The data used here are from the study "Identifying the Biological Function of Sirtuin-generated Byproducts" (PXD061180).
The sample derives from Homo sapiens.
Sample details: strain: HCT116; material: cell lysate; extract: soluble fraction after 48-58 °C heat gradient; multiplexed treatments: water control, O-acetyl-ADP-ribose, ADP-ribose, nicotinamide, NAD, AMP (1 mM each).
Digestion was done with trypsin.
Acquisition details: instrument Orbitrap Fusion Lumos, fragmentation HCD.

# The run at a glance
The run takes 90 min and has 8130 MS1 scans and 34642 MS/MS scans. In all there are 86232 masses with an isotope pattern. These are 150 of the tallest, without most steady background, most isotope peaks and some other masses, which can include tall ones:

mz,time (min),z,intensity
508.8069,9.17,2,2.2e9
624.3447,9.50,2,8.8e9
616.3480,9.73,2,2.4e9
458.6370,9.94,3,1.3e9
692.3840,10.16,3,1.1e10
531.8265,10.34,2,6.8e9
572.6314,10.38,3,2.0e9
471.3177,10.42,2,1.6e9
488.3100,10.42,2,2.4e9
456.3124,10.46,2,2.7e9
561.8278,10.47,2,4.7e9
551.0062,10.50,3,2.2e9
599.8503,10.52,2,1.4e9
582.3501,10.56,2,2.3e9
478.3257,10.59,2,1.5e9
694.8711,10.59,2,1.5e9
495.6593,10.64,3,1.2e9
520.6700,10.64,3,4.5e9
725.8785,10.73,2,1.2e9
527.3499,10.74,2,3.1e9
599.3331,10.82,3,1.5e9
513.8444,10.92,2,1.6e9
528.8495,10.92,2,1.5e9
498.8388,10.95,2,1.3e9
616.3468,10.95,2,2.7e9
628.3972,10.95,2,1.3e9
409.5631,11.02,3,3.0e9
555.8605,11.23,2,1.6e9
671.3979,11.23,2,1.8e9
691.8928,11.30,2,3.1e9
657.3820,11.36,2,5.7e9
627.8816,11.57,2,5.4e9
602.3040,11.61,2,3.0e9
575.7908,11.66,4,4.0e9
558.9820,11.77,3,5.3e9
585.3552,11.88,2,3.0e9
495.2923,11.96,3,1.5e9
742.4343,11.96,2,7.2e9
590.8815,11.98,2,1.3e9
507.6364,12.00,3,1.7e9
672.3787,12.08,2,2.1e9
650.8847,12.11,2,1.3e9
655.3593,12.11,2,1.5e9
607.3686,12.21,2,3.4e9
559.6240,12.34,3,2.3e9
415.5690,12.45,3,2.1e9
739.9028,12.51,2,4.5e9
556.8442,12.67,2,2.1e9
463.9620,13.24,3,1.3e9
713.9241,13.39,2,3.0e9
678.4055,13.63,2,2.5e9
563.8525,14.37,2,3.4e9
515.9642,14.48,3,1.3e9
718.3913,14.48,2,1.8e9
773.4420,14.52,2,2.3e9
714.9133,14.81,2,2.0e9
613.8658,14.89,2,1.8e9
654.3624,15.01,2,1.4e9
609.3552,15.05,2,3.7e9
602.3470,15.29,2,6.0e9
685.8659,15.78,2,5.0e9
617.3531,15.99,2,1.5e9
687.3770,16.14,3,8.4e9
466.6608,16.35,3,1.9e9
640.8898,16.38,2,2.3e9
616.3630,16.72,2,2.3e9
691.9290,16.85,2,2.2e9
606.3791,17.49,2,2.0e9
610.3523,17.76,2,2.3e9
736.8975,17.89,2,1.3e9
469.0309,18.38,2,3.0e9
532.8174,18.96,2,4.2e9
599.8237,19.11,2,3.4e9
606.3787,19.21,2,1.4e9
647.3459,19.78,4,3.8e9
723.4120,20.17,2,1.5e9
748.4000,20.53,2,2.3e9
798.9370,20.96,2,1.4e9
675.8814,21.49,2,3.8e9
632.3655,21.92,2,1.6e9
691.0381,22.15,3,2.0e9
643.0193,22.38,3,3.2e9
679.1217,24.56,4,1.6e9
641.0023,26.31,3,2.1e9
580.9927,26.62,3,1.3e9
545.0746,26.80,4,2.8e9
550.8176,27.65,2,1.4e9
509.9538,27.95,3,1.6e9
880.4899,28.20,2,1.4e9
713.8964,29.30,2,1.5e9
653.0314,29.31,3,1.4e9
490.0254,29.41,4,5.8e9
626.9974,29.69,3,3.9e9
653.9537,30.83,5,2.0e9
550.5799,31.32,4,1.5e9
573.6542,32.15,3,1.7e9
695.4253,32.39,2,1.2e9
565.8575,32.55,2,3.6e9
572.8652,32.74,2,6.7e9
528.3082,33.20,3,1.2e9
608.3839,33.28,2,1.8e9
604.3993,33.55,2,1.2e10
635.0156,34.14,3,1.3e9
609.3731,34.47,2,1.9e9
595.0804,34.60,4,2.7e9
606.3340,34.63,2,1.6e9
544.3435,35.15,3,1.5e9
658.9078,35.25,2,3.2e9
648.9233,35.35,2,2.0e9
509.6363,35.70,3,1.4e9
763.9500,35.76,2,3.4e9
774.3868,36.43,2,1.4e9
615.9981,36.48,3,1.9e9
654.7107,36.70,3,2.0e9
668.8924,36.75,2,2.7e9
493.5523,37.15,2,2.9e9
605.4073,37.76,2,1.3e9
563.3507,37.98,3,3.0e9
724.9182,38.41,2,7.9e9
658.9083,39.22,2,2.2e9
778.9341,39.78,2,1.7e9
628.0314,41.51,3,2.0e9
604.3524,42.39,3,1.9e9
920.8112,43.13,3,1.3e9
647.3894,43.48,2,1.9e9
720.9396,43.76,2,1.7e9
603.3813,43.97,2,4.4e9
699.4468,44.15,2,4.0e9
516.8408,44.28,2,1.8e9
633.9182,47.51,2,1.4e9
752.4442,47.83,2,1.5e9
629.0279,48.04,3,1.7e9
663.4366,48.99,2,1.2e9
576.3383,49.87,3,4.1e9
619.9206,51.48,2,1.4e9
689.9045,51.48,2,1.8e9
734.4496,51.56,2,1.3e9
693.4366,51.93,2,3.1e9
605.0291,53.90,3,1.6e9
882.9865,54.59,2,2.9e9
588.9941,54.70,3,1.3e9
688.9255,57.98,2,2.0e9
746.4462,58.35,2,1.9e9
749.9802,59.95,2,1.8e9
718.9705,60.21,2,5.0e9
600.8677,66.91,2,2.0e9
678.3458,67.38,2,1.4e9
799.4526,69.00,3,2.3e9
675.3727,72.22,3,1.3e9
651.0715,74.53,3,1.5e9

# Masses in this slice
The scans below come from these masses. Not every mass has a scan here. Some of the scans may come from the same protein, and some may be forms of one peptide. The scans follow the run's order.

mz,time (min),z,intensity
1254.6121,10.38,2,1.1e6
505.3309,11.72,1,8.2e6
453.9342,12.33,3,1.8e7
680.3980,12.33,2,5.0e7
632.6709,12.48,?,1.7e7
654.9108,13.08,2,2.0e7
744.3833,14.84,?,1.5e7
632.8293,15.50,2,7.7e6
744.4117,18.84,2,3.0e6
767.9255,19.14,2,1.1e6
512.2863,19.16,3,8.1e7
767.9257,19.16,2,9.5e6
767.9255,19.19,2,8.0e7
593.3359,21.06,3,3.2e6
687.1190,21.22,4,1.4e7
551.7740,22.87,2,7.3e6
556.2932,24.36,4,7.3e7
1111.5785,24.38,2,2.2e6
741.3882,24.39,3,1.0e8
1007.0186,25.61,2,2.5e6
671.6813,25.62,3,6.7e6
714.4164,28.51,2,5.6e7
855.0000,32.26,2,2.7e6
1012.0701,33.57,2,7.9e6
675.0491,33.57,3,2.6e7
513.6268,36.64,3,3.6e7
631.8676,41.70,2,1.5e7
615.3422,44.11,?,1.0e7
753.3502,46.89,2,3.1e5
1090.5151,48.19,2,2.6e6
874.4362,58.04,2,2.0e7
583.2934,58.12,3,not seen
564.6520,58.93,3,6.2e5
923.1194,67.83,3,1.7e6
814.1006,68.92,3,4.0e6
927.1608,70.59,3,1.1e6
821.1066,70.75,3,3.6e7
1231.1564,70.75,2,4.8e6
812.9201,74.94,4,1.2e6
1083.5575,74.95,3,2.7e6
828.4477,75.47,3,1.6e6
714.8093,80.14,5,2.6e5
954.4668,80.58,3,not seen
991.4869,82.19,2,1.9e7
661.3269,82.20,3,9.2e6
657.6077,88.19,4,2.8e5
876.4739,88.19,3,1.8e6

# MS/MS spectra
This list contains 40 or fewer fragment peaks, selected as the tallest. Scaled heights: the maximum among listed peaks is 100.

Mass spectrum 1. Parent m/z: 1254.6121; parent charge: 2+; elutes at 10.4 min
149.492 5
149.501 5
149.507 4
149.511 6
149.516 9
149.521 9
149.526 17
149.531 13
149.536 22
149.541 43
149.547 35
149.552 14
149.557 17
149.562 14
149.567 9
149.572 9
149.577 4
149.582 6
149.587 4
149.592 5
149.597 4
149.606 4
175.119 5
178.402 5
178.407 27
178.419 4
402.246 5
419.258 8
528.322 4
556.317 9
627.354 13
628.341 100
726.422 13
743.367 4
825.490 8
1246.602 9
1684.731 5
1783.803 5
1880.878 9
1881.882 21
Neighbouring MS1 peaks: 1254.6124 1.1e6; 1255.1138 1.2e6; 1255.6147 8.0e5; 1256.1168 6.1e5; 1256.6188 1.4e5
Ranking:
- (+304.21)-NHAVVC(+57.02)QGC(+57.02)HNAIDPEVQR: 0.99
From: Testin (TES, Q9UGI8)
Fragment ions: [(175.119, "y1"), (402.246, "y3"), (419.258, "b1"), (528.322, "a2"), (556.317, "b2"), (627.354, "b3"), (628.341, "y5"), (726.422, "b4"), (743.367, "y6"), (825.490, "b5"), (1880.878, "b14"), (1881.882, "y16")]

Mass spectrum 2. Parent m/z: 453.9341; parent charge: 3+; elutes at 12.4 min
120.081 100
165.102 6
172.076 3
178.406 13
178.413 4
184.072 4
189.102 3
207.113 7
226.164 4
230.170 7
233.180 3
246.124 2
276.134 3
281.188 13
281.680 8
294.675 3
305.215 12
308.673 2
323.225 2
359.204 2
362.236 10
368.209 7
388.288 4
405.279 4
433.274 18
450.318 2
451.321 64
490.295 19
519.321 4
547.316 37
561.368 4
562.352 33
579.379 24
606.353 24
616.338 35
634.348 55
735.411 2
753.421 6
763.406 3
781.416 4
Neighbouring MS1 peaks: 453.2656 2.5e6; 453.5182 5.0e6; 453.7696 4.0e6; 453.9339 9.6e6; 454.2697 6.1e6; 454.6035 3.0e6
Ranking:
- (+304.21)-GAGGSFQK(+304.21): 0.99
From: Secretory carrier-associated membrane protein 4 (SCAMP4, Q969E2)
Fragment ions: [(120.081, "imm(F)"), (226.164, "y1^2"), (276.134, "int. FQ"), (281.680, "y2-NH3^2"), (305.215, "intact tag"), (362.236, "b1"), (405.279, "a2"), (433.274, "b2"), (451.321, "y1"), (490.295, "b3"), (519.321, "a4"), (547.316, "b4"), (561.368, "y2-H2O"), (562.352, "y2-NH3"), (579.379, "y2"), (606.353, "a5"), (616.338, "b5-H2O"), (634.348, "b5"), (753.421, "a6"), (763.406, "b6-H2O"), (781.416, "b6")]

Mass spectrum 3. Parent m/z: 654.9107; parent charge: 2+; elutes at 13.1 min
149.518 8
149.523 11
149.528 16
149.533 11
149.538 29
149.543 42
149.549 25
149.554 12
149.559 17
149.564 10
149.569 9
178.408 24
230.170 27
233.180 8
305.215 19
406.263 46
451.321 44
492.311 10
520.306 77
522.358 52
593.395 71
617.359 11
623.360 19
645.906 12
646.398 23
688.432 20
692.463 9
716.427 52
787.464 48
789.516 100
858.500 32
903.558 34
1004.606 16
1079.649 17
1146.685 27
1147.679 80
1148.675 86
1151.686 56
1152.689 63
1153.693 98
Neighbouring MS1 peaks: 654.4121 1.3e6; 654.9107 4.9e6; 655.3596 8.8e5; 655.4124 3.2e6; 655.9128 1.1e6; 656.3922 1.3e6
Ranking:
- (+304.21)-TNPVAAK(+304.21): 0.99
From: Testin (TES, Q9UGI8)
Fragment ions: [(305.215, "intact tag"), (406.263, "b1"), (451.321, "y1"), (492.311, "a2"), (520.306, "b2"), (522.358, "y2"), (593.395, "y3"), (617.359, "b3"), (645.906, "prec-H2O^2"), (646.398, "prec-NH3^2"), (688.432, "a4"), (692.463, "y4"), (716.427, "b4"), (787.464, "b5"), (789.516, "y5"), (858.500, "b6"), (903.558, "y6")]

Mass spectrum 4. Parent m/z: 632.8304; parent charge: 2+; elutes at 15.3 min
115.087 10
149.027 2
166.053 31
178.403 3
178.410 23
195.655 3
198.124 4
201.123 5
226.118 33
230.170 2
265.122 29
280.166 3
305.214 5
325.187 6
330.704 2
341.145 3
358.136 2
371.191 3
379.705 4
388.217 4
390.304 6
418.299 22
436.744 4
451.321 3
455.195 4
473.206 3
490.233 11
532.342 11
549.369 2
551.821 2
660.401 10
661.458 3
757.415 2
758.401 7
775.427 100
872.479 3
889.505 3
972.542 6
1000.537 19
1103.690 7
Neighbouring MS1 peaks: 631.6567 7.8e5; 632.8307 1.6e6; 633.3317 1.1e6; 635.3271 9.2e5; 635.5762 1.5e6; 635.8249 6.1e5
Ranking:
- (+304.21)-INQDPQVM(+15.99): 0.99
From: Phosphoglucomutase-1 (PGM1, P36871)
Fragment ions: [(166.053, "y1"), (198.124, "int. PQ-CO"), (201.123, "y2-CH4SO"), (226.118, "int. PQ"), (265.122, "y2"), (305.214, "intact tag"), (325.187, "int. PQV"), (341.145, "int. QDP"), (358.136, "int. NQD"), (390.304, "a1"), (418.299, "b1"), (473.206, "y4-NH3"), (490.233, "y4"), (532.342, "b2"), (660.401, "b3"), (757.415, "b4-H2O"), (758.401, "b4-NH3"), (775.427, "b4"), (872.479, "b5"), (972.542, "a6"), (1000.537, "b6")]

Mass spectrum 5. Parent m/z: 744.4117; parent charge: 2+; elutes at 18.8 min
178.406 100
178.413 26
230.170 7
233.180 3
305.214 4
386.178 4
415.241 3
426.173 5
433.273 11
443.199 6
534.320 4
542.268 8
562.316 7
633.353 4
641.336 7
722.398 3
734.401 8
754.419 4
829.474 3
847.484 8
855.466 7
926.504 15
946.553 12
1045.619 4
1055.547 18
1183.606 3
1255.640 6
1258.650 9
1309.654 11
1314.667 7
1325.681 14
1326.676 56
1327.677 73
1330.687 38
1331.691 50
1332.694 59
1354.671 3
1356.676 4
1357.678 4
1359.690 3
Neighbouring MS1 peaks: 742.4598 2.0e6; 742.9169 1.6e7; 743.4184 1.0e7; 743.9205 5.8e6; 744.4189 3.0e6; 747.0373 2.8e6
Ranking:
- (+304.21)-QEATLVVGGD(-18.01)GR: 0.80
From: Phosphoglucomutase-1 (PGM1, P36871), if the peptide is right
Fragment ions: [(305.214, "intact tag"), (386.178, "y4"), (426.173, "y5-NH3"), (433.273, "b1"), (443.199, "y5"), (534.320, "a2"), (542.268, "y6"), (562.316, "b2"), (633.353, "b3"), (641.336, "y7"), (734.401, "b4"), (754.419, "y8"), (829.474, "b5-H2O"), (847.484, "b5"), (855.466, "y9"), (926.504, "y10"), (946.553, "b6"), (1045.619, "b7"), (1055.547, "y11")]

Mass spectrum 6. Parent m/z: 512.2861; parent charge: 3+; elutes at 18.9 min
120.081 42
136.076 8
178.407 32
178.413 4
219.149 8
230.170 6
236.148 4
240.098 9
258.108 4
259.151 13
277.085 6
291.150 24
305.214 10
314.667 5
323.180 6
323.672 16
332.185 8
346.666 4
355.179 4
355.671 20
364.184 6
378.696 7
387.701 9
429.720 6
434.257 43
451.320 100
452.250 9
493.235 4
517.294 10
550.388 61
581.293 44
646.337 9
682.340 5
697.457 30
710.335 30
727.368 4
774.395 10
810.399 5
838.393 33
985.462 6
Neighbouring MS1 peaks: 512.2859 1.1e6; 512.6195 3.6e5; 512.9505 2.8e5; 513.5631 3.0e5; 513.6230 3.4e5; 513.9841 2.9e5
Ranking:
- (+304.21)-EM(+15.99)EQFVK(+304.21): 0.99
From: Testin (TES, Q9UGI8)
Fragment ions: [(120.081, "imm(F)"), (240.098, "int. EQ-H2O"), (258.108, "int. EQ"), (277.085, "int. M(+15.99)E"), (305.214, "intact tag"), (434.257, "b1"), (451.320, "y1"), (517.294, "b2-CH4SO"), (550.388, "y2"), (581.293, "b2"), (646.337, "b3-CH4SO"), (682.340, "a3"), (697.457, "y3"), (710.335, "b3"), (774.395, "b4-CH4SO"), (810.399, "a4"), (838.393, "b4"), (985.462, "b5")]

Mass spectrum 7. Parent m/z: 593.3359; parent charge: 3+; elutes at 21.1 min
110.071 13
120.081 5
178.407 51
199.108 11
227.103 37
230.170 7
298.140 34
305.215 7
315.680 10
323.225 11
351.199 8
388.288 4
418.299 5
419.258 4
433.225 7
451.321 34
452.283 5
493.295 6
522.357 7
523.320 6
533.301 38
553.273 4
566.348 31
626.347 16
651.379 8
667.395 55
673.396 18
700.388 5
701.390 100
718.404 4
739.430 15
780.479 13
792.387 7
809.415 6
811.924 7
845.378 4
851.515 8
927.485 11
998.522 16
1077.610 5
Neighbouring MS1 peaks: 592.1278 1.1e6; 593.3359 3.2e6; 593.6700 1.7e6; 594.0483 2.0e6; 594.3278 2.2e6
Ranking:
- (+304.21)-NGGPAPEAITDK(+304.21): 0.99
From: Phosphoglucomutase-1 (PGM1, P36871)
Fragment ions: [(199.108, "int. PE-CO"), (227.103, "int. PE"), (298.140, "int. APE"), (305.215, "intact tag"), (419.258, "b1"), (451.321, "y1"), (533.301, "b3"), (566.348, "y2"), (667.395, "y3"), (673.396, "a5"), (701.390, "b5"), (780.479, "y4"), (851.515, "y5"), (927.485, "b7"), (998.522, "b8"), (1077.610, "y7")]

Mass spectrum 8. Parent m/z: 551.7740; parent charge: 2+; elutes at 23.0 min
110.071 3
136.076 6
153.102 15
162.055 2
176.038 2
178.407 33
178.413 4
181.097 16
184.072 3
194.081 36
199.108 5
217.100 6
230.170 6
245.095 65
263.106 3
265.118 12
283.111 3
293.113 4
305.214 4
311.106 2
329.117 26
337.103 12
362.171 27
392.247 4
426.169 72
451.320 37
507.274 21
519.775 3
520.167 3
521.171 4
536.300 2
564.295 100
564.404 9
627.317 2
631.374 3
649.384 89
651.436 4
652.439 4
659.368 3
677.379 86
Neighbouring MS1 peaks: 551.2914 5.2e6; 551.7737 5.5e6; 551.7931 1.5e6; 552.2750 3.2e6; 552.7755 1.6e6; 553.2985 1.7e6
Ranking:
- (+304.21)-SDGIPM(+15.99)Y: 0.95
From: Testin (TES, Q9UGI8)
Fragment ions: [(136.076, "imm(Y)"), (217.100, "int. PM(+15.99)-CO"), (245.095, "int. PM(+15.99)"), (265.118, "y2-CH4SO"), (305.214, "intact tag"), (311.106, "y2-H2O"), (329.117, "y2"), (362.171, "y3-CH4SO"), (392.247, "b1"), (426.169, "y3"), (507.274, "b2"), (519.775, "prec-CH4SO^2"), (536.300, "a3"), (564.295, "b3"), (649.384, "a4"), (659.368, "b4-H2O"), (677.379, "b4")]

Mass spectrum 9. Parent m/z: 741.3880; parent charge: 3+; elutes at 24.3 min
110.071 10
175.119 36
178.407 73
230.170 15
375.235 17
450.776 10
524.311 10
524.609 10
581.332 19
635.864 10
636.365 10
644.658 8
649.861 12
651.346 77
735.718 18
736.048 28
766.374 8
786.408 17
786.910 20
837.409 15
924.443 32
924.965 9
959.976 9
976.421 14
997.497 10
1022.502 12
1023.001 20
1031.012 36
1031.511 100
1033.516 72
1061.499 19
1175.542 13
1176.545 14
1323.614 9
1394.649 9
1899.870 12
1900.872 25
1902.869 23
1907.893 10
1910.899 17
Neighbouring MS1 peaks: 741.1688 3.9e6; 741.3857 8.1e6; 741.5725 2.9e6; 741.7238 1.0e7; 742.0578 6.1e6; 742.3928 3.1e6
Ranking:
- LLLLRGYAFNHSADFETVR: 0.90
From: Actin-related protein 2 (ACTR2, P61160)
Fragment ions: [(110.071, "imm(H)"), (175.119, "y1"), (375.235, "y3"), (651.346, "y5"), (735.718, "prec-NH3^3"), (736.048, "prec-NH3^3 13C"), (766.374, "y6"), (786.408, "b14^2"), (786.910, "b14^2 13C"), (837.409, "y7"), (924.443, "y8"), (1061.499, "y9"), (1175.542, "y10"), (1176.545, "y10 13C")]

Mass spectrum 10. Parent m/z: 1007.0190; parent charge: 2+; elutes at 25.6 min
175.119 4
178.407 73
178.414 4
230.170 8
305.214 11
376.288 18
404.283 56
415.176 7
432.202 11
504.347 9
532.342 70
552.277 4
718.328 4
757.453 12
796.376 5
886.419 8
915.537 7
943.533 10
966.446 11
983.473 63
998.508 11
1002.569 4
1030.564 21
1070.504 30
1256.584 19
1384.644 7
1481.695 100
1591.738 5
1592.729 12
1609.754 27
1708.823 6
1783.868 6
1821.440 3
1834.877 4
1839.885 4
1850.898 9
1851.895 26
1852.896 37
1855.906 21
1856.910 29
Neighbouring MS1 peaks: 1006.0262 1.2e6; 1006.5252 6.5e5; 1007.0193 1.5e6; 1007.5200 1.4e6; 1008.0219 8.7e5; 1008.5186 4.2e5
Ranking:
- (+304.21)-VQPQWSPPAGTQPC(+57.02)R: 0.99
From: Cysteine--tRNA ligase, cytoplasmic (CARS1, P49589)
Fragment ions: [(175.119, "y1"), (305.214, "intact tag"), (376.288, "a1"), (404.283, "b1"), (415.176, "y3-NH3"), (432.202, "y3"), (504.347, "a2"), (532.342, "b2"), (552.277, "int. PPAGTQ"), (718.328, "y6"), (757.453, "b4"), (796.376, "y14-H2O^2"), (886.419, "y8"), (915.537, "a5"), (943.533, "b5"), (966.446, "y9-NH3"), (983.473, "y9"), (998.508, "prec-NH3^2"), (1002.569, "a6"), (1030.564, "b6"), (1070.504, "y10"), (1256.584, "y11"), (1384.644, "y12"), (1481.695, "y13"), (1591.738, "y14-H2O"), (1592.729, "y14-NH3"), (1609.754, "y14")]

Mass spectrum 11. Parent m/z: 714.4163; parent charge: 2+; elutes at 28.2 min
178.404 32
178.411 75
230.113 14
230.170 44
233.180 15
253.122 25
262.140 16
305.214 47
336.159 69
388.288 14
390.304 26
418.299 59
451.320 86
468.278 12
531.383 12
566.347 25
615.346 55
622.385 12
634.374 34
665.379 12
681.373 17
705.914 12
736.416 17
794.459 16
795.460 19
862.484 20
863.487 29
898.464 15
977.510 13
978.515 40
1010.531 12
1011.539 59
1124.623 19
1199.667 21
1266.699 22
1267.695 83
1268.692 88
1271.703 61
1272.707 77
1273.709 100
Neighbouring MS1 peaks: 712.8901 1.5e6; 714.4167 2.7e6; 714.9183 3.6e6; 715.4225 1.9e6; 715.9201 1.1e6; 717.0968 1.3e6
Ranking:
- (+304.21)-ITDIDDK(+304.21): 0.98
From: Cysteine--tRNA ligase, cytoplasmic (CARS1, P49589)
Fragment ions: [(305.214, "intact tag"), (390.304, "a1"), (418.299, "b1"), (451.320, "y1"), (566.347, "y2"), (634.374, "b3"), (681.373, "y3"), (794.459, "y4"), (862.484, "b5"), (977.510, "b6"), (1010.531, "y6")]

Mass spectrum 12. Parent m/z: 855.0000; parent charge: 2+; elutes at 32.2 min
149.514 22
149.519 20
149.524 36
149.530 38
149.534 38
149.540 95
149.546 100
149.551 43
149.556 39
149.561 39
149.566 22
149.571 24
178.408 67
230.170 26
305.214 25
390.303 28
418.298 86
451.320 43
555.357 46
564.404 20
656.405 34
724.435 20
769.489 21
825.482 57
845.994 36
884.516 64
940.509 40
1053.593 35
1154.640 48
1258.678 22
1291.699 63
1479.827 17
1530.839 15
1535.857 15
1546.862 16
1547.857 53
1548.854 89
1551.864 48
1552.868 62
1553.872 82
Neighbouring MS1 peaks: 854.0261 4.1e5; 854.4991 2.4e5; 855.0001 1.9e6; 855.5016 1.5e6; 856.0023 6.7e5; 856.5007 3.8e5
Ranking:
- (+304.21)-LHTLDTC(+57.02)LK(+304.21): 0.99
From: FAST kinase domain-containing protein 2, mitochondrial (FASTKD2, Q9NYY8)
Fragment ions: [(305.214, "intact tag"), (390.303, "a1"), (418.298, "b1"), (451.320, "y1"), (555.357, "b2"), (564.404, "y2"), (656.405, "b3"), (724.435, "y3"), (769.489, "b4"), (825.482, "y4"), (845.994, "prec-H2O^2"), (884.516, "b5"), (940.509, "y5"), (1053.593, "y6"), (1154.640, "y7"), (1258.678, "b8"), (1291.699, "y8")]

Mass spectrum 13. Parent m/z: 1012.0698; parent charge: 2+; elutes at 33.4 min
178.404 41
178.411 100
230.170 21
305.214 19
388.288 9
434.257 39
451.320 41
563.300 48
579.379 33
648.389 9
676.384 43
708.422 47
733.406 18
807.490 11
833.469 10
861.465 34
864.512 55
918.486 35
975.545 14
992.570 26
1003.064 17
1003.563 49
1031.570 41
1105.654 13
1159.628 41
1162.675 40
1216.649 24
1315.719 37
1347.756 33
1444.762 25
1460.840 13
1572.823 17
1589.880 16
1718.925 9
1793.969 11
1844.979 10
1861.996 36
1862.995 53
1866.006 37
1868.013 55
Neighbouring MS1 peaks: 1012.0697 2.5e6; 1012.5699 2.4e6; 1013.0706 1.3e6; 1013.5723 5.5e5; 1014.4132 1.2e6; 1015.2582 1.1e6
Ranking:
- (+304.21)-EELGQGLQGVEQK(+304.21): 0.99
From: Cytoskeleton-associated protein 4 (CKAP4, Q07065)
Fragment ions: [(305.214, "intact tag"), (434.257, "b1"), (451.320, "y1"), (563.300, "b2"), (579.379, "y2"), (648.389, "a3"), (676.384, "b3"), (708.422, "y3"), (733.406, "b4"), (807.490, "y4"), (833.469, "a5"), (861.465, "b5"), (864.512, "y5"), (918.486, "b6"), (975.545, "y6-NH3"), (992.570, "y6"), (1003.064, "prec-H2O^2"), (1003.563, "prec-NH3^2"), (1031.570, "b7"), (1105.654, "y7"), (1159.628, "b8"), (1162.675, "y8"), (1216.649, "b9"), (1315.719, "b10"), (1347.756, "y10"), (1444.762, "b11"), (1460.840, "y11"), (1572.823, "b12"), (1589.880, "y12")]

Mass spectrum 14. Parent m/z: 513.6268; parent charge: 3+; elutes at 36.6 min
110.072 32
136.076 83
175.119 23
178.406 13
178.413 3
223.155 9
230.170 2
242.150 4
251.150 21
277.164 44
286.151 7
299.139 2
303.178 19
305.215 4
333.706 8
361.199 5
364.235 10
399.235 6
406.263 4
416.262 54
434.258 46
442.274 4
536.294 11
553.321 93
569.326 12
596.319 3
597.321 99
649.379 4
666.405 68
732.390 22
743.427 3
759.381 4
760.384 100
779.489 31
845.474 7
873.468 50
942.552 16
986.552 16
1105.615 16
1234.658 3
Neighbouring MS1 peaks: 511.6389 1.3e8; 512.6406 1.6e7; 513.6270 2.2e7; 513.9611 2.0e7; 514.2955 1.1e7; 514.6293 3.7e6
Ranking:
- (+304.21)-EYYLLHLQR: 0.99
From: Immunoglobulin-binding protein 1 (IGBP1, P78318) (or a close relative)
Fragment ions: [(110.072, "imm(H)"), (136.076, "imm(Y)"), (175.119, "y1"), (223.155, "int. LH-CO"), (242.150, "int. LQ"), (251.150, "int. LH"), (277.164, "y4^2"), (286.151, "y2-NH3"), (303.178, "y2"), (305.215, "intact tag"), (333.706, "y5^2"), (364.235, "int. LLH"), (399.235, "y3-NH3"), (406.263, "a1"), (416.262, "y3"), (434.258, "b1"), (536.294, "y4-NH3"), (553.321, "y4"), (569.326, "a2"), (597.321, "b2"), (649.379, "y5-NH3"), (666.405, "y5"), (732.390, "a3"), (760.384, "b3"), (779.489, "y6"), (845.474, "a4"), (873.468, "b4"), (942.552, "y7"), (986.552, "b5"), (1105.615, "y8")]

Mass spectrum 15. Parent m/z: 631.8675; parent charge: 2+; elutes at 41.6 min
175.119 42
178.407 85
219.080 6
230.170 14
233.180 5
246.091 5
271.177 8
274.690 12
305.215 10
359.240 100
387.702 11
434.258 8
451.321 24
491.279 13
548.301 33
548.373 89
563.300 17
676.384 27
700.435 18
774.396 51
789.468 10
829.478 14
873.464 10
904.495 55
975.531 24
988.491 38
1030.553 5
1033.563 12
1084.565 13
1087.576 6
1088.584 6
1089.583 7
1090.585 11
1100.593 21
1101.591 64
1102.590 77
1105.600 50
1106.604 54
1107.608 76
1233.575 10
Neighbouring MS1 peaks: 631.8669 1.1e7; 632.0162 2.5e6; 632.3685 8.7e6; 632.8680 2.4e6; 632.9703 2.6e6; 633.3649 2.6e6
Ranking:
- (+304.21)-EELIDAIR: 0.85
- (+304.21)-EEIIDAIR: 0.15
The sequence fits with Ile and with Leu.
From: Protein enabled homolog (ENAH, Q8N8S7) (or a close relative)
Fragment ions for the leading candidate: [(175.119, "y1"), (271.177, "y2-NH3"), (305.215, "intact tag"), (359.240, "y3"), (434.258, "b1"), (563.300, "b2"), (676.384, "b3"), (700.435, "y6"), (789.468, "b4"), (829.478, "y7"), (904.495, "b5"), (975.531, "b6")]
Further peaks fit a co-eluting peptide: (+304.21)-GEGPEVDMNLPK(+304.21) (3+), giving y1 451.321, b2 491.279, b3 548.301, y2 548.373, b5 774.396, b6 873.464, b7 988.491, b9 1233.575

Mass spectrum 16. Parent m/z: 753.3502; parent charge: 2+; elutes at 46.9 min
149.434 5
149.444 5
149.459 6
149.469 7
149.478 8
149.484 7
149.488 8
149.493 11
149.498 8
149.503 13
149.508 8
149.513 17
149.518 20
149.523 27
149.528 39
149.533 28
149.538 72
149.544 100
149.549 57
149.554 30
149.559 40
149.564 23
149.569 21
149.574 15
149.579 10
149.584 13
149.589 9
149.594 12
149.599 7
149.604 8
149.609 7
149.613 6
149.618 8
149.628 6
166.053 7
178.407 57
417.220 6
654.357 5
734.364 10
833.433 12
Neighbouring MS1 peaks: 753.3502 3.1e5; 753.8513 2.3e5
Ranking:
- (+304.21)-EDANVFASAMM(+15.99): 0.30
- (+304.21)-EDANVFASAM(+15.99)M: 0.15
Same sequence; the site is what is uncertain.
From: Protein enabled homolog (ENAH, Q8N8S7), if the peptide is right
Fragment ions for the leading candidate: [(166.053, "y1"), (734.364, "b4"), (833.433, "b5")]

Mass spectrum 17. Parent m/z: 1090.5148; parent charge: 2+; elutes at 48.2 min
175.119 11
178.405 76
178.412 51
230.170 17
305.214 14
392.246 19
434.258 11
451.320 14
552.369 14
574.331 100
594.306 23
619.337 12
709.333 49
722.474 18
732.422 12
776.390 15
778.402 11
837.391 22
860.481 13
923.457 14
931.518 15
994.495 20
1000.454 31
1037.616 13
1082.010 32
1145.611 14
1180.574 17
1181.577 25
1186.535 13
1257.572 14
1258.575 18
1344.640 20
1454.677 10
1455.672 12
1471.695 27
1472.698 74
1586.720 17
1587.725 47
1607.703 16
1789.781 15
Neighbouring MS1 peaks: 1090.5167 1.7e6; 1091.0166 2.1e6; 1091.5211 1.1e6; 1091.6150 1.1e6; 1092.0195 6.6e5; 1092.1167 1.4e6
Ranking:
- (+304.21)-SSDDQYWAFSDIQTGR: 0.99
From: Pre-mRNA-processing factor 19 (PRPF19, Q9UMS4)
Fragment ions: [(175.119, "y1"), (305.214, "intact tag"), (392.246, "b1"), (574.331, "y5"), (594.306, "b3"), (709.333, "b4"), (776.390, "y7"), (837.391, "b5"), (923.457, "y8"), (994.495, "y9"), (1000.454, "b6"), (1082.010, "prec-NH3^2"), (1180.574, "y10"), (1181.577, "y10 13C"), (1186.535, "b7"), (1257.572, "b8"), (1258.575, "b8 13C"), (1454.677, "y12-NH3"), (1455.672, "y12-NH3 13C"), (1471.695, "y12"), (1586.720, "y13")]

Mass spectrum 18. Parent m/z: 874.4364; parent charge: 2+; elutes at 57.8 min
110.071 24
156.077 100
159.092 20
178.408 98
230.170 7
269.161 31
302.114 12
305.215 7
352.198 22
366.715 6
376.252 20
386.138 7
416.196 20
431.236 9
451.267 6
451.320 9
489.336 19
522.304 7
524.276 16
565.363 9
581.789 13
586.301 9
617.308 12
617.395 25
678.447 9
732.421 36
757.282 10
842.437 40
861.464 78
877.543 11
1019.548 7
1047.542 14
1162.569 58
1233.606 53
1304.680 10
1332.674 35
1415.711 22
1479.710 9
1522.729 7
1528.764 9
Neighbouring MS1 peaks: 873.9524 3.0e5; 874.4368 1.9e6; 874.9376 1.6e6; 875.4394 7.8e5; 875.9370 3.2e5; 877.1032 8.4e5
Ranking:
- (+304.21)-ALQDEWDAVM(+15.99)LH: 0.99
From: Pre-mRNA-processing factor 19 (PRPF19, Q9UMS4)
Fragment ions: [(110.071, "imm(H)"), (156.077, "y1"), (159.092, "imm(W)"), (269.161, "y2"), (302.114, "int. WD"), (305.215, "intact tag"), (352.198, "y3-CH4SO"), (376.252, "b1"), (416.196, "y3"), (431.236, "int. AVM(+15.99)L"), (451.267, "y4-CH4SO"), (489.336, "b2"), (522.304, "y5-CH4SO"), (586.301, "y5"), (617.395, "b3"), (732.421, "b4"), (842.437, "prec-CH4SO^2"), (861.464, "b5"), (1019.548, "a6"), (1047.542, "b6"), (1162.569, "b7"), (1233.606, "b8"), (1304.680, "a9"), (1332.674, "b9"), (1415.711, "b10-CH4SO"), (1479.710, "b10")]

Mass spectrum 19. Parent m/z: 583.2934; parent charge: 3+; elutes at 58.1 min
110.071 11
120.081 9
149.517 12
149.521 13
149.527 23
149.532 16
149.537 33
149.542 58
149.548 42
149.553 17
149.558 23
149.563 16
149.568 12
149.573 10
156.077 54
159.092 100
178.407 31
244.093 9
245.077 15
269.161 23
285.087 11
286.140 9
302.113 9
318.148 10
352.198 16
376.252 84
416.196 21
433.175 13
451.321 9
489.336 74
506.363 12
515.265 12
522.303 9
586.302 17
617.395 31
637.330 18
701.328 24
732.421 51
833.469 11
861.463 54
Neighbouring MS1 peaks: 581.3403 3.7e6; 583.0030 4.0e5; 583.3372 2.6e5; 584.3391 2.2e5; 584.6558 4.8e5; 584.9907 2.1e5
The same neutral mass as scan 18, at another charge and at about the same time. Shared peaks include that scan's b2, b3, b4, b5, y1, y2, y3 and y5.
Ranking:
- (+304.21)-ALQDEWDAVM(+15.99)LH: 0.99
From: Pre-mRNA-processing factor 19 (PRPF19, Q9UMS4)
Fragment ions: [(110.071, "imm(H)"), (156.077, "y1"), (159.092, "imm(W)"), (244.093, "int. QD"), (245.077, "int. DE"), (269.161, "y2"), (286.140, "int. DAV"), (302.113, "int. WD"), (318.148, "int. AVM(+15.99)"), (352.198, "y3-CH4SO"), (376.252, "b1"), (416.196, "y3"), (433.175, "int. DAVM(+15.99)"), (489.336, "b2"), (515.265, "y4"), (522.303, "y5-CH4SO"), (586.302, "y5"), (617.395, "b3"), (637.330, "y6-CH4SO"), (701.328, "y6"), (732.421, "b4"), (833.469, "a5"), (861.463, "b5")]

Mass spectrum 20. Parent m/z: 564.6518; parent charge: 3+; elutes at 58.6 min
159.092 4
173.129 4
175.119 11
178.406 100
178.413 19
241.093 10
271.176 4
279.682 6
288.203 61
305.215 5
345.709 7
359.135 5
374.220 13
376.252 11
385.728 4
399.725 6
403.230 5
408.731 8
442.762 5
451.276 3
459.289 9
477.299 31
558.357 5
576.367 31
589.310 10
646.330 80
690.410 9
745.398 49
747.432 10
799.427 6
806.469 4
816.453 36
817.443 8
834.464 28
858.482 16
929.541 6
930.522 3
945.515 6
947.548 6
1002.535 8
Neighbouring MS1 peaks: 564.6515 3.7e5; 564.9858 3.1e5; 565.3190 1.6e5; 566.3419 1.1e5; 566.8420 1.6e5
Ranking:
- (+304.21)-ATVNGSLVGWDLR: 0.99
From: Phosphoinositide 3-kinase regulatory subunit 4 (PIK3R4, Q99570)
Fragment ions: [(159.092, "imm(W)"), (175.119, "y1"), (271.176, "y2-NH3"), (288.203, "y2"), (305.215, "intact tag"), (359.135, "int. GWD"), (376.252, "b1"), (403.230, "y3"), (459.289, "b2-H2O"), (477.299, "b2"), (558.357, "b3-H2O"), (576.367, "b3"), (589.310, "y4"), (646.330, "y5"), (690.410, "b4"), (745.398, "y6"), (747.432, "b5"), (806.469, "a6"), (816.453, "b6-H2O"), (817.443, "b6-NH3"), (834.464, "b6"), (858.482, "y7"), (929.541, "b7-H2O"), (930.522, "b7-NH3"), (945.515, "y8"), (947.548, "b7"), (1002.535, "y9")]

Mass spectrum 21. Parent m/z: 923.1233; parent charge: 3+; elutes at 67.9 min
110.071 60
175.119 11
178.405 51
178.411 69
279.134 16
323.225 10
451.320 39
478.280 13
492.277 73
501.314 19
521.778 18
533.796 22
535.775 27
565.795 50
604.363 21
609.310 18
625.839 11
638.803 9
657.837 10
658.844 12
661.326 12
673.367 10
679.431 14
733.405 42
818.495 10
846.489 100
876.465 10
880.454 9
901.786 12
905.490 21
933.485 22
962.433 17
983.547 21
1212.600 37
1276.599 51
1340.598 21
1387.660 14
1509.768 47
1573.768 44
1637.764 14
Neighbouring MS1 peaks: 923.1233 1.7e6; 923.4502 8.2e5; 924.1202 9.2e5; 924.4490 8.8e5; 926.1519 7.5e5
Ranking:
- (+304.21)-LADELHM(+15.99)PSLPEMM(+31.99)FGDNVLR: 0.45
- (+304.21)-LADELHM(+15.99)PSLPEM(+31.99)MFGDNVLR: 0.40
Same sequence; the site is what is uncertain.
From: TIP41-like protein (TIPRL, O75663)
Fragment ions for the leading candidate: [(110.071, "imm(H)"), (175.119, "y1"), (492.277, "b6^2"), (501.314, "y4"), (565.795, "b7^2"), (604.363, "b3"), (657.837, "b9^2"), (673.367, "y6"), (733.405, "b4"), (818.495, "a5"), (846.489, "b5"), (901.786, "prec-CH4SO^3"), (983.547, "b6"), (1340.598, "y11"), (1637.764, "y14")]

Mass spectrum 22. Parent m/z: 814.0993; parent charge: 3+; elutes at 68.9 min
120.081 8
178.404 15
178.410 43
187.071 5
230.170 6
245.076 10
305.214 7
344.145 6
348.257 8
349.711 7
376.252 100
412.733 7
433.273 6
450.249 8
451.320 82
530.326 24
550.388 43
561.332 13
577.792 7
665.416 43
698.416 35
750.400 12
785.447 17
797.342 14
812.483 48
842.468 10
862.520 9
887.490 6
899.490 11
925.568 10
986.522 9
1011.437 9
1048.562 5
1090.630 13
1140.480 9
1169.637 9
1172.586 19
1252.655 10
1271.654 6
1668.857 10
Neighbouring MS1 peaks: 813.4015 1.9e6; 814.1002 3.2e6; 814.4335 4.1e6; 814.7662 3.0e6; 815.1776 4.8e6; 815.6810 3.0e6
Ranking: unassigned
Several fragments fit a peptide of similar m/z: (+304.21)-QQPTQFINPETPGYVGFANLPNQVHR (4+), giving b2 561.332, y6 750.400, b5 887.490, y9 1048.562, y11 1252.655, y15 1668.857

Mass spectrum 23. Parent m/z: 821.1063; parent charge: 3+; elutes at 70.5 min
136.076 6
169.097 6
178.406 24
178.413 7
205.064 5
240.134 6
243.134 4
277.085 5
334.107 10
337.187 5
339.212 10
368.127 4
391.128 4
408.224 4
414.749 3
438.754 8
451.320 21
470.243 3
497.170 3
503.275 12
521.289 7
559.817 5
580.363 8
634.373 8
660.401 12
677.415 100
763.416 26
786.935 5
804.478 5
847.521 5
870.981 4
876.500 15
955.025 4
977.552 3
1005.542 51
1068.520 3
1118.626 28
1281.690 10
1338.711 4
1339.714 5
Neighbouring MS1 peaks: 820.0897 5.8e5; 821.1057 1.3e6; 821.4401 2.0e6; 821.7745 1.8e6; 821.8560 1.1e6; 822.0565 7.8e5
Ranking:
- (+304.21)-TDIELEIYGM(+15.99)EGIPEK(+304.21): 0.99
From: BUB3-interacting and GLEBS motif-containing protein ZNF207 (ZNF207, O43670)
Fragment ions: [(136.076, "imm(Y)"), (205.064, "int. GM(+15.99)"), (243.134, "int. IE"), (277.085, "int. M(+15.99)E"), (334.107, "int. GM(+15.99)E"), (339.212, "y3^2"), (368.127, "int. YGM(+15.99)"), (391.128, "int. GM(+15.99)EG"), (451.320, "y1"), (497.170, "int. YGM(+15.99)E"), (503.275, "b2-H2O"), (521.289, "b2"), (580.363, "y2"), (634.373, "b3"), (677.415, "y3"), (763.416, "b4"), (847.521, "y5"), (876.500, "b5"), (977.552, "a6"), (1005.542, "b6"), (1118.626, "b7"), (1281.690, "b8"), (1338.711, "b9"), (1339.714, "b9 13C")]

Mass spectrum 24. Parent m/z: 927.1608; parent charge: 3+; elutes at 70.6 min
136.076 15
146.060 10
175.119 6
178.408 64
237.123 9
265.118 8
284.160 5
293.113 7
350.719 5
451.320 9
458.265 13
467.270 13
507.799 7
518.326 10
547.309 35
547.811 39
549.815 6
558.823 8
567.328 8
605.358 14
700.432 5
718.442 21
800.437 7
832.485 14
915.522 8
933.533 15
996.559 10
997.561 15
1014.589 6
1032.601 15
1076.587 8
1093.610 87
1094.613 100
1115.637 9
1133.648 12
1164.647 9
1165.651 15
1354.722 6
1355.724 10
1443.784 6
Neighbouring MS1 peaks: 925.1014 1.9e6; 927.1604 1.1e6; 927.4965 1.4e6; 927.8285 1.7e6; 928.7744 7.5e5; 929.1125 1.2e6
Ranking:
- (+304.21)-NVSINTVTYEW(+3.99)APPVQNQALAR: 0.90
From: Testin (TES, Q9UGI8)
Fragment ions: [(136.076, "imm(Y)"), (175.119, "y1"), (237.123, "int. TY-CO"), (265.118, "int. TY"), (293.113, "int. YE"), (518.326, "b2"), (547.309, "y10^2"), (547.811, "y10^2 13C"), (605.358, "b3"), (700.432, "b4-H2O"), (718.442, "b4"), (800.437, "y7"), (832.485, "b5"), (915.522, "b6-H2O"), (933.533, "b6"), (996.559, "y9"), (1014.589, "b7-H2O"), (1032.601, "b7"), (1076.587, "y10-NH3"), (1093.610, "y10"), (1094.613, "y10 13C"), (1115.637, "b8-H2O"), (1133.648, "b8"), (1164.647, "y11"), (1354.722, "y12")]

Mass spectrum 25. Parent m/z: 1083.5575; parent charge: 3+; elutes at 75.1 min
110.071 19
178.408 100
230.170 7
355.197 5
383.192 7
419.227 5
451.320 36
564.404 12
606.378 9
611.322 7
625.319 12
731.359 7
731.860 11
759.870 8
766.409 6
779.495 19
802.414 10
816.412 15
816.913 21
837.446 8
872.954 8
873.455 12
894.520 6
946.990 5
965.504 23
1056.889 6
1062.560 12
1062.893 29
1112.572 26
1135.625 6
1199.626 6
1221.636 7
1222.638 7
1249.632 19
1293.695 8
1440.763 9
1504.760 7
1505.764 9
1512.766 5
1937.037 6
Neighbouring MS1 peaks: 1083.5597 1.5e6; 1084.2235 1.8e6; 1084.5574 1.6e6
Ranking:
- (+304.21)-SLTC(+57.02)AQFHPDGLIFGTGTM(+15.99)DSQIK(+304.21): 0.99
From: Pre-mRNA-processing factor 19 (PRPF19, Q9UMS4)
Fragment ions: [(110.071, "imm(H)"), (383.192, "int. PDGL"), (419.227, "int. IFGT"), (451.320, "y1"), (564.404, "y2"), (606.378, "b3"), (625.319, "b8^2"), (731.359, "b10^2"), (731.860, "b10^2 13C"), (759.870, "b11^2"), (766.409, "b4"), (779.495, "y4"), (816.412, "b12^2"), (816.913, "b12^2 13C"), (837.446, "b5"), (872.954, "b13^2"), (873.455, "b13^2 13C"), (894.520, "y5"), (965.504, "b6"), (1112.572, "b7"), (1135.625, "y8-CH4SO"), (1199.626, "y8"), (1221.636, "a8"), (1222.638, "a8 13C"), (1249.632, "b8"), (1293.695, "y10-CH4SO"), (1440.763, "y11-CH4SO"), (1504.760, "y11"), (1505.764, "y11 13C")]

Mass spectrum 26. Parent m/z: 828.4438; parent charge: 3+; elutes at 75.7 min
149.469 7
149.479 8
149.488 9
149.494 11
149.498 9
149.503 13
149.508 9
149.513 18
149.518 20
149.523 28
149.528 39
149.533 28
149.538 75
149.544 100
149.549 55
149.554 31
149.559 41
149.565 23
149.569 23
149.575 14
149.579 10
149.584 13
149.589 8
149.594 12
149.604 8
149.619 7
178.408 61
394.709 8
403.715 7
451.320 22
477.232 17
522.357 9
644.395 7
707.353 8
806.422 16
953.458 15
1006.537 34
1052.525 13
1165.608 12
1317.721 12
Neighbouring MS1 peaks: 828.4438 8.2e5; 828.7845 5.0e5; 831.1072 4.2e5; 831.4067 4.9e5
Ranking: no peptide assigned

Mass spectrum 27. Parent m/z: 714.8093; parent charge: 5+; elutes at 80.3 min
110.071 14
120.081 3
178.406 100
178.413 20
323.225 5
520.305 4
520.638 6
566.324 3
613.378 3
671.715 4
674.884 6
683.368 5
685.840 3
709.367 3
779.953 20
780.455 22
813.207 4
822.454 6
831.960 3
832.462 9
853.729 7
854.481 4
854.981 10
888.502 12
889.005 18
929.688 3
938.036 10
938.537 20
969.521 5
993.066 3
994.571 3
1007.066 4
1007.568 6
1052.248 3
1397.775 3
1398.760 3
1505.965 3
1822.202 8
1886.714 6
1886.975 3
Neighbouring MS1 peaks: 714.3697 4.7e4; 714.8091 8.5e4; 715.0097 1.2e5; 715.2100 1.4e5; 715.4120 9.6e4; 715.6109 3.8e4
Ranking: none found

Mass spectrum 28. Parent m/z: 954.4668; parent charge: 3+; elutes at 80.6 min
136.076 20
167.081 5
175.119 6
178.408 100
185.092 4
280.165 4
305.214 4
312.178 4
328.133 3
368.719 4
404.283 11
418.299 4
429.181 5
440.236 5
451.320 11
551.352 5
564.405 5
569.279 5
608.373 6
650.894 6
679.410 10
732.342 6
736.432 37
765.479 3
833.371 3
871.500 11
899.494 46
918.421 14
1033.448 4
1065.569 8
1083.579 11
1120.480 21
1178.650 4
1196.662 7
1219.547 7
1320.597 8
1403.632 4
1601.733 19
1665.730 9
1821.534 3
Ranking:
- (+304.21)-VFGAGYPSLPTM(+15.99)TVSDWYEQHR: 0.99
From: Immunoglobulin-binding protein 1 (IGBP1, P78318)
Fragment ions: [(136.076, "imm(Y)"), (167.081, "int. PS-H2O"), (175.119, "y1"), (185.092, "int. PS"), (305.214, "intact tag"), (312.178, "y2"), (404.283, "b1"), (440.236, "y3"), (551.352, "b2"), (569.279, "y4"), (608.373, "b3"), (679.410, "b4"), (732.342, "y5"), (736.432, "b5"), (833.371, "y13^2"), (871.500, "a6"), (899.494, "b6"), (918.421, "y6"), (1033.448, "y7"), (1065.569, "b8-H2O"), (1083.579, "b8"), (1120.480, "y8"), (1178.650, "b9-H2O"), (1196.662, "b9"), (1219.547, "y9"), (1320.597, "y10"), (1403.632, "y11-CH4SO"), (1601.733, "y13-CH4SO"), (1665.730, "y13")]

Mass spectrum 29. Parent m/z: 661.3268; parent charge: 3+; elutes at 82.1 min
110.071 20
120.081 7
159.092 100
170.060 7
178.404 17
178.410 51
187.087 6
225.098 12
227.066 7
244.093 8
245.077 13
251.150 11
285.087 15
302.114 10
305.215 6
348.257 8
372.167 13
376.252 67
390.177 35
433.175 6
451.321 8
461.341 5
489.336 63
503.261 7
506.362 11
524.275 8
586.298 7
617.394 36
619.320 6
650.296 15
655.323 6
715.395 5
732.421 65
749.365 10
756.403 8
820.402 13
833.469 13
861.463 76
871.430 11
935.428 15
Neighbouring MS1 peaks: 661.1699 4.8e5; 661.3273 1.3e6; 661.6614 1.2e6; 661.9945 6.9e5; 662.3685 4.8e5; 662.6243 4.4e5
Compared with scan 19, this peptide measures about 234.10 Da heavier. Shared peaks include that scan's b1, b2, b3, b4 and b5. Shifted by that mass: scan 19's y1 to 390.177 (y3 here), y2 to 503.261 (y4 here), y3 to 650.296 (y5 here), y4 to 749.365 (y6 here), y5 to 820.402 (y7 here).
Ranking:
- (+304.21)-ALQDEWDAVM(+15.99)LHSF: 0.99
From: Pre-mRNA-processing factor 19 (PRPF19, Q9UMS4)
Fragment ions: [(110.071, "imm(H)"), (120.081, "imm(F)"), (159.092, "imm(W)"), (225.098, "int. HS"), (227.066, "int. DE-H2O"), (244.093, "int. QD"), (245.077, "int. DE"), (251.150, "int. LH"), (302.114, "int. WD"), (305.215, "intact tag"), (348.257, "a1"), (372.167, "y3-H2O"), (376.252, "b1"), (390.177, "y3"), (433.175, "int. DAVM(+15.99)"), (461.341, "a2"), (489.336, "b2"), (503.261, "y4"), (586.298, "y5-CH4SO"), (617.394, "b3"), (650.296, "y5"), (655.323, "prec-H2O^3"), (715.395, "b4-NH3"), (732.421, "b4"), (749.365, "y6"), (756.403, "y7-CH4SO"), (820.402, "y7"), (833.469, "a5"), (861.463, "b5"), (871.430, "y8-CH4SO"), (935.428, "y8")]

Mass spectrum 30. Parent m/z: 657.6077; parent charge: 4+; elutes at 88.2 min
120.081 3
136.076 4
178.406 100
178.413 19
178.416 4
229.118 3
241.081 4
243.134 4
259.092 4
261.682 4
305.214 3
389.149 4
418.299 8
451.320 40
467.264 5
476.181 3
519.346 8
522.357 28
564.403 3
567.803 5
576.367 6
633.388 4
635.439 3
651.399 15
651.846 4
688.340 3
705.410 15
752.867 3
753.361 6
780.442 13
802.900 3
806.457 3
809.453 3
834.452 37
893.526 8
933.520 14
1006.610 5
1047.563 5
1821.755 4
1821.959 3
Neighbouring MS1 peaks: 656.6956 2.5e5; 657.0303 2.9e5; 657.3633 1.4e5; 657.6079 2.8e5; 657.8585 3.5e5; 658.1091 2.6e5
Ranking:
- (+304.21)-LTGEEVNSC(+57.02)VEVLLEEAK(+304.21): 0.99
From: Cysteine--tRNA ligase, cytoplasmic (CARS1, P49589)
Fragment ions: [(229.118, "int. EV"), (241.081, "int. EE-H2O"), (243.134, "int. LE"), (259.092, "int. EE"), (261.682, "y2^2"), (305.214, "intact tag"), (389.149, "int. C(+57.02)VE"), (418.299, "b1"), (451.320, "y1"), (476.181, "int. SC(+57.02)VE"), (519.346, "b2"), (522.357, "y2"), (576.367, "b3"), (633.388, "y3-H2O"), (651.399, "y3"), (705.410, "b4"), (780.442, "y4"), (806.457, "a5"), (834.452, "b5"), (893.526, "y5"), (933.520, "b6"), (1006.610, "y6"), (1047.563, "b7")]

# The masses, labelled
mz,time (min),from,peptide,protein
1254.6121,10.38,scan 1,(+304.21)-NHAVVC(+57.02)QGC(+57.02)HNAIDPEVQR,TES
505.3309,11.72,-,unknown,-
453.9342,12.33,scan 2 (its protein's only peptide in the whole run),(+304.21)-GAGGSFQK(+304.21),SCAMP4 (rests on one peptide)
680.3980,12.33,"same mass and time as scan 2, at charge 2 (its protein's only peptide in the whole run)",(+304.21)-GAGGSFQK(+304.21),SCAMP4 (rests on one peptide)
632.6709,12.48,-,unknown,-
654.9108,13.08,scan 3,(+304.21)-TNPVAAK(+304.21),TES
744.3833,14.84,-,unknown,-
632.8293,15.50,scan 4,(+304.21)-INQDPQVM(+15.99),PGM1
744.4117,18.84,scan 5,(+304.21)-QEATLVVGGD(-18.01)GR (uncertain),"PGM1, if the peptide is right"
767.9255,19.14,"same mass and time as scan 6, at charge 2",(+304.21)-EM(+15.99)EQFVK(+304.21),TES
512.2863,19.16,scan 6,(+304.21)-EM(+15.99)EQFVK(+304.21),TES
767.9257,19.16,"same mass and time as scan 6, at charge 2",(+304.21)-EM(+15.99)EQFVK(+304.21),TES
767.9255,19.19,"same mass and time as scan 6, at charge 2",(+304.21)-EM(+15.99)EQFVK(+304.21),TES
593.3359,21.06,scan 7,(+304.21)-NGGPAPEAITDK(+304.21),PGM1
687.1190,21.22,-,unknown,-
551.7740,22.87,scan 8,(+304.21)-SDGIPM(+15.99)Y,TES
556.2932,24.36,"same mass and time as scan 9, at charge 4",LLLLRGYAFNHSADFETVR,ACTR2
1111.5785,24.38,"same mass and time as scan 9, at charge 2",LLLLRGYAFNHSADFETVR,ACTR2
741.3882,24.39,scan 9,LLLLRGYAFNHSADFETVR,ACTR2
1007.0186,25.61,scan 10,(+304.21)-VQPQWSPPAGTQPC(+57.02)R,CARS1
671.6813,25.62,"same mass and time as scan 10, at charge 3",(+304.21)-VQPQWSPPAGTQPC(+57.02)R,CARS1
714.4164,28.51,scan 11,(+304.21)-ITDIDDK(+304.21),CARS1
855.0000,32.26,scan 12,(+304.21)-LHTLDTC(+57.02)LK(+304.21),FASTKD2
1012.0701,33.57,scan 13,(+304.21)-EELGQGLQGVEQK(+304.21),CKAP4
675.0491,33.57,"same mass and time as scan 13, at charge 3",(+304.21)-EELGQGLQGVEQK(+304.21),CKAP4
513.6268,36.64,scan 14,(+304.21)-EYYLLHLQR,IGBP1 (or a close relative)
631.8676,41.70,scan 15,(+304.21)-EELIDAIR,ENAH (or a close relative)
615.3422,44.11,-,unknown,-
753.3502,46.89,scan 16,(+304.21)-EDANVFASAMM(+15.99) (only a guess),"ENAH, if the peptide is right"
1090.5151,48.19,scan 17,(+304.21)-SSDDQYWAFSDIQTGR,PRPF19
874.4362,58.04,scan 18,(+304.21)-ALQDEWDAVM(+15.99)LH,PRPF19
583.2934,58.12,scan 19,(+304.21)-ALQDEWDAVM(+15.99)LH,PRPF19
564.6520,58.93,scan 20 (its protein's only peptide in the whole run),(+304.21)-ATVNGSLVGWDLR,PIK3R4 (rests on one peptide)
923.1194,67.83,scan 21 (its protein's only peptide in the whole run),(+304.21)-LADELHM(+15.99)PSLPEMM(+31.99)FGDNVLR (site uncertain),TIPRL (rests on one peptide)
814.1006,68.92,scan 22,unknown,-
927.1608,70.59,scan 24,(+304.21)-NVSINTVTYEW(+3.99)APPVQNQALAR,TES
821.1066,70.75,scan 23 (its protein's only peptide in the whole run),(+304.21)-TDIELEIYGM(+15.99)EGIPEK(+304.21),ZNF207 (rests on one peptide)
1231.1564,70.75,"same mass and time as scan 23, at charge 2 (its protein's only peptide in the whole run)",(+304.21)-TDIELEIYGM(+15.99)EGIPEK(+304.21),ZNF207 (rests on one peptide)
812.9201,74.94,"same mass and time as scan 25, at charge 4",(+304.21)-SLTC(+57.02)AQFHPDGLIFGTGTM(+15.99)DSQIK(+304.21),PRPF19
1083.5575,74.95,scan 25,(+304.21)-SLTC(+57.02)AQFHPDGLIFGTGTM(+15.99)DSQIK(+304.21),PRPF19
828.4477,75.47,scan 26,unknown,-
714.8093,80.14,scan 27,unknown,-
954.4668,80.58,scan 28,(+304.21)-VFGAGYPSLPTM(+15.99)TVSDWYEQHR,IGBP1
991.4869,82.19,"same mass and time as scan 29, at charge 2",(+304.21)-ALQDEWDAVM(+15.99)LHSF,PRPF19
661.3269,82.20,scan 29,(+304.21)-ALQDEWDAVM(+15.99)LHSF,PRPF19
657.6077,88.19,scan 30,(+304.21)-LTGEEVNSC(+57.02)VEVLLEEAK(+304.21),CARS1
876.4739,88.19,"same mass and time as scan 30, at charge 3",(+304.21)-LTGEEVNSC(+57.02)VEVLLEEAK(+304.21),CARS1

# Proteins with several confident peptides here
- Scans 1, 3, 6, 8 and 24: 5 peptides of Testin (TES, Q9UGI8). These scans cover residues 81-87, 95-101, 103-124, 174-180 and 356-374 of its 421 residues.
- Scans 4 and 7: 2 peptides of Phosphoglucomutase-1 (PGM1, P36871). These scans cover residues 135-146 and 528-535 of its 562 residues. Scan 5 may belong here too.
- Scans 10, 11 and 30: 3 peptides of Cysteine--tRNA ligase, cytoplasmic (CARS1, P49589). These scans cover residues 14-28, 95-101 and 174-191 of its 748 residues.
- Scans 14 and 28: 2 peptides of Immunoglobulin-binding protein 1 (IGBP1, P78318). These scans cover residues 191-199 and 254-275 of its 339 residues. 1 of the peptides could also come from a close relative.
- Scans 17, 18, 19, 25 and 29: 4 peptides of Pre-mRNA-processing factor 19 (PRPF19, Q9UMS4). These scans cover residues 77-90, 324-339 and 352-375 of its 504 residues.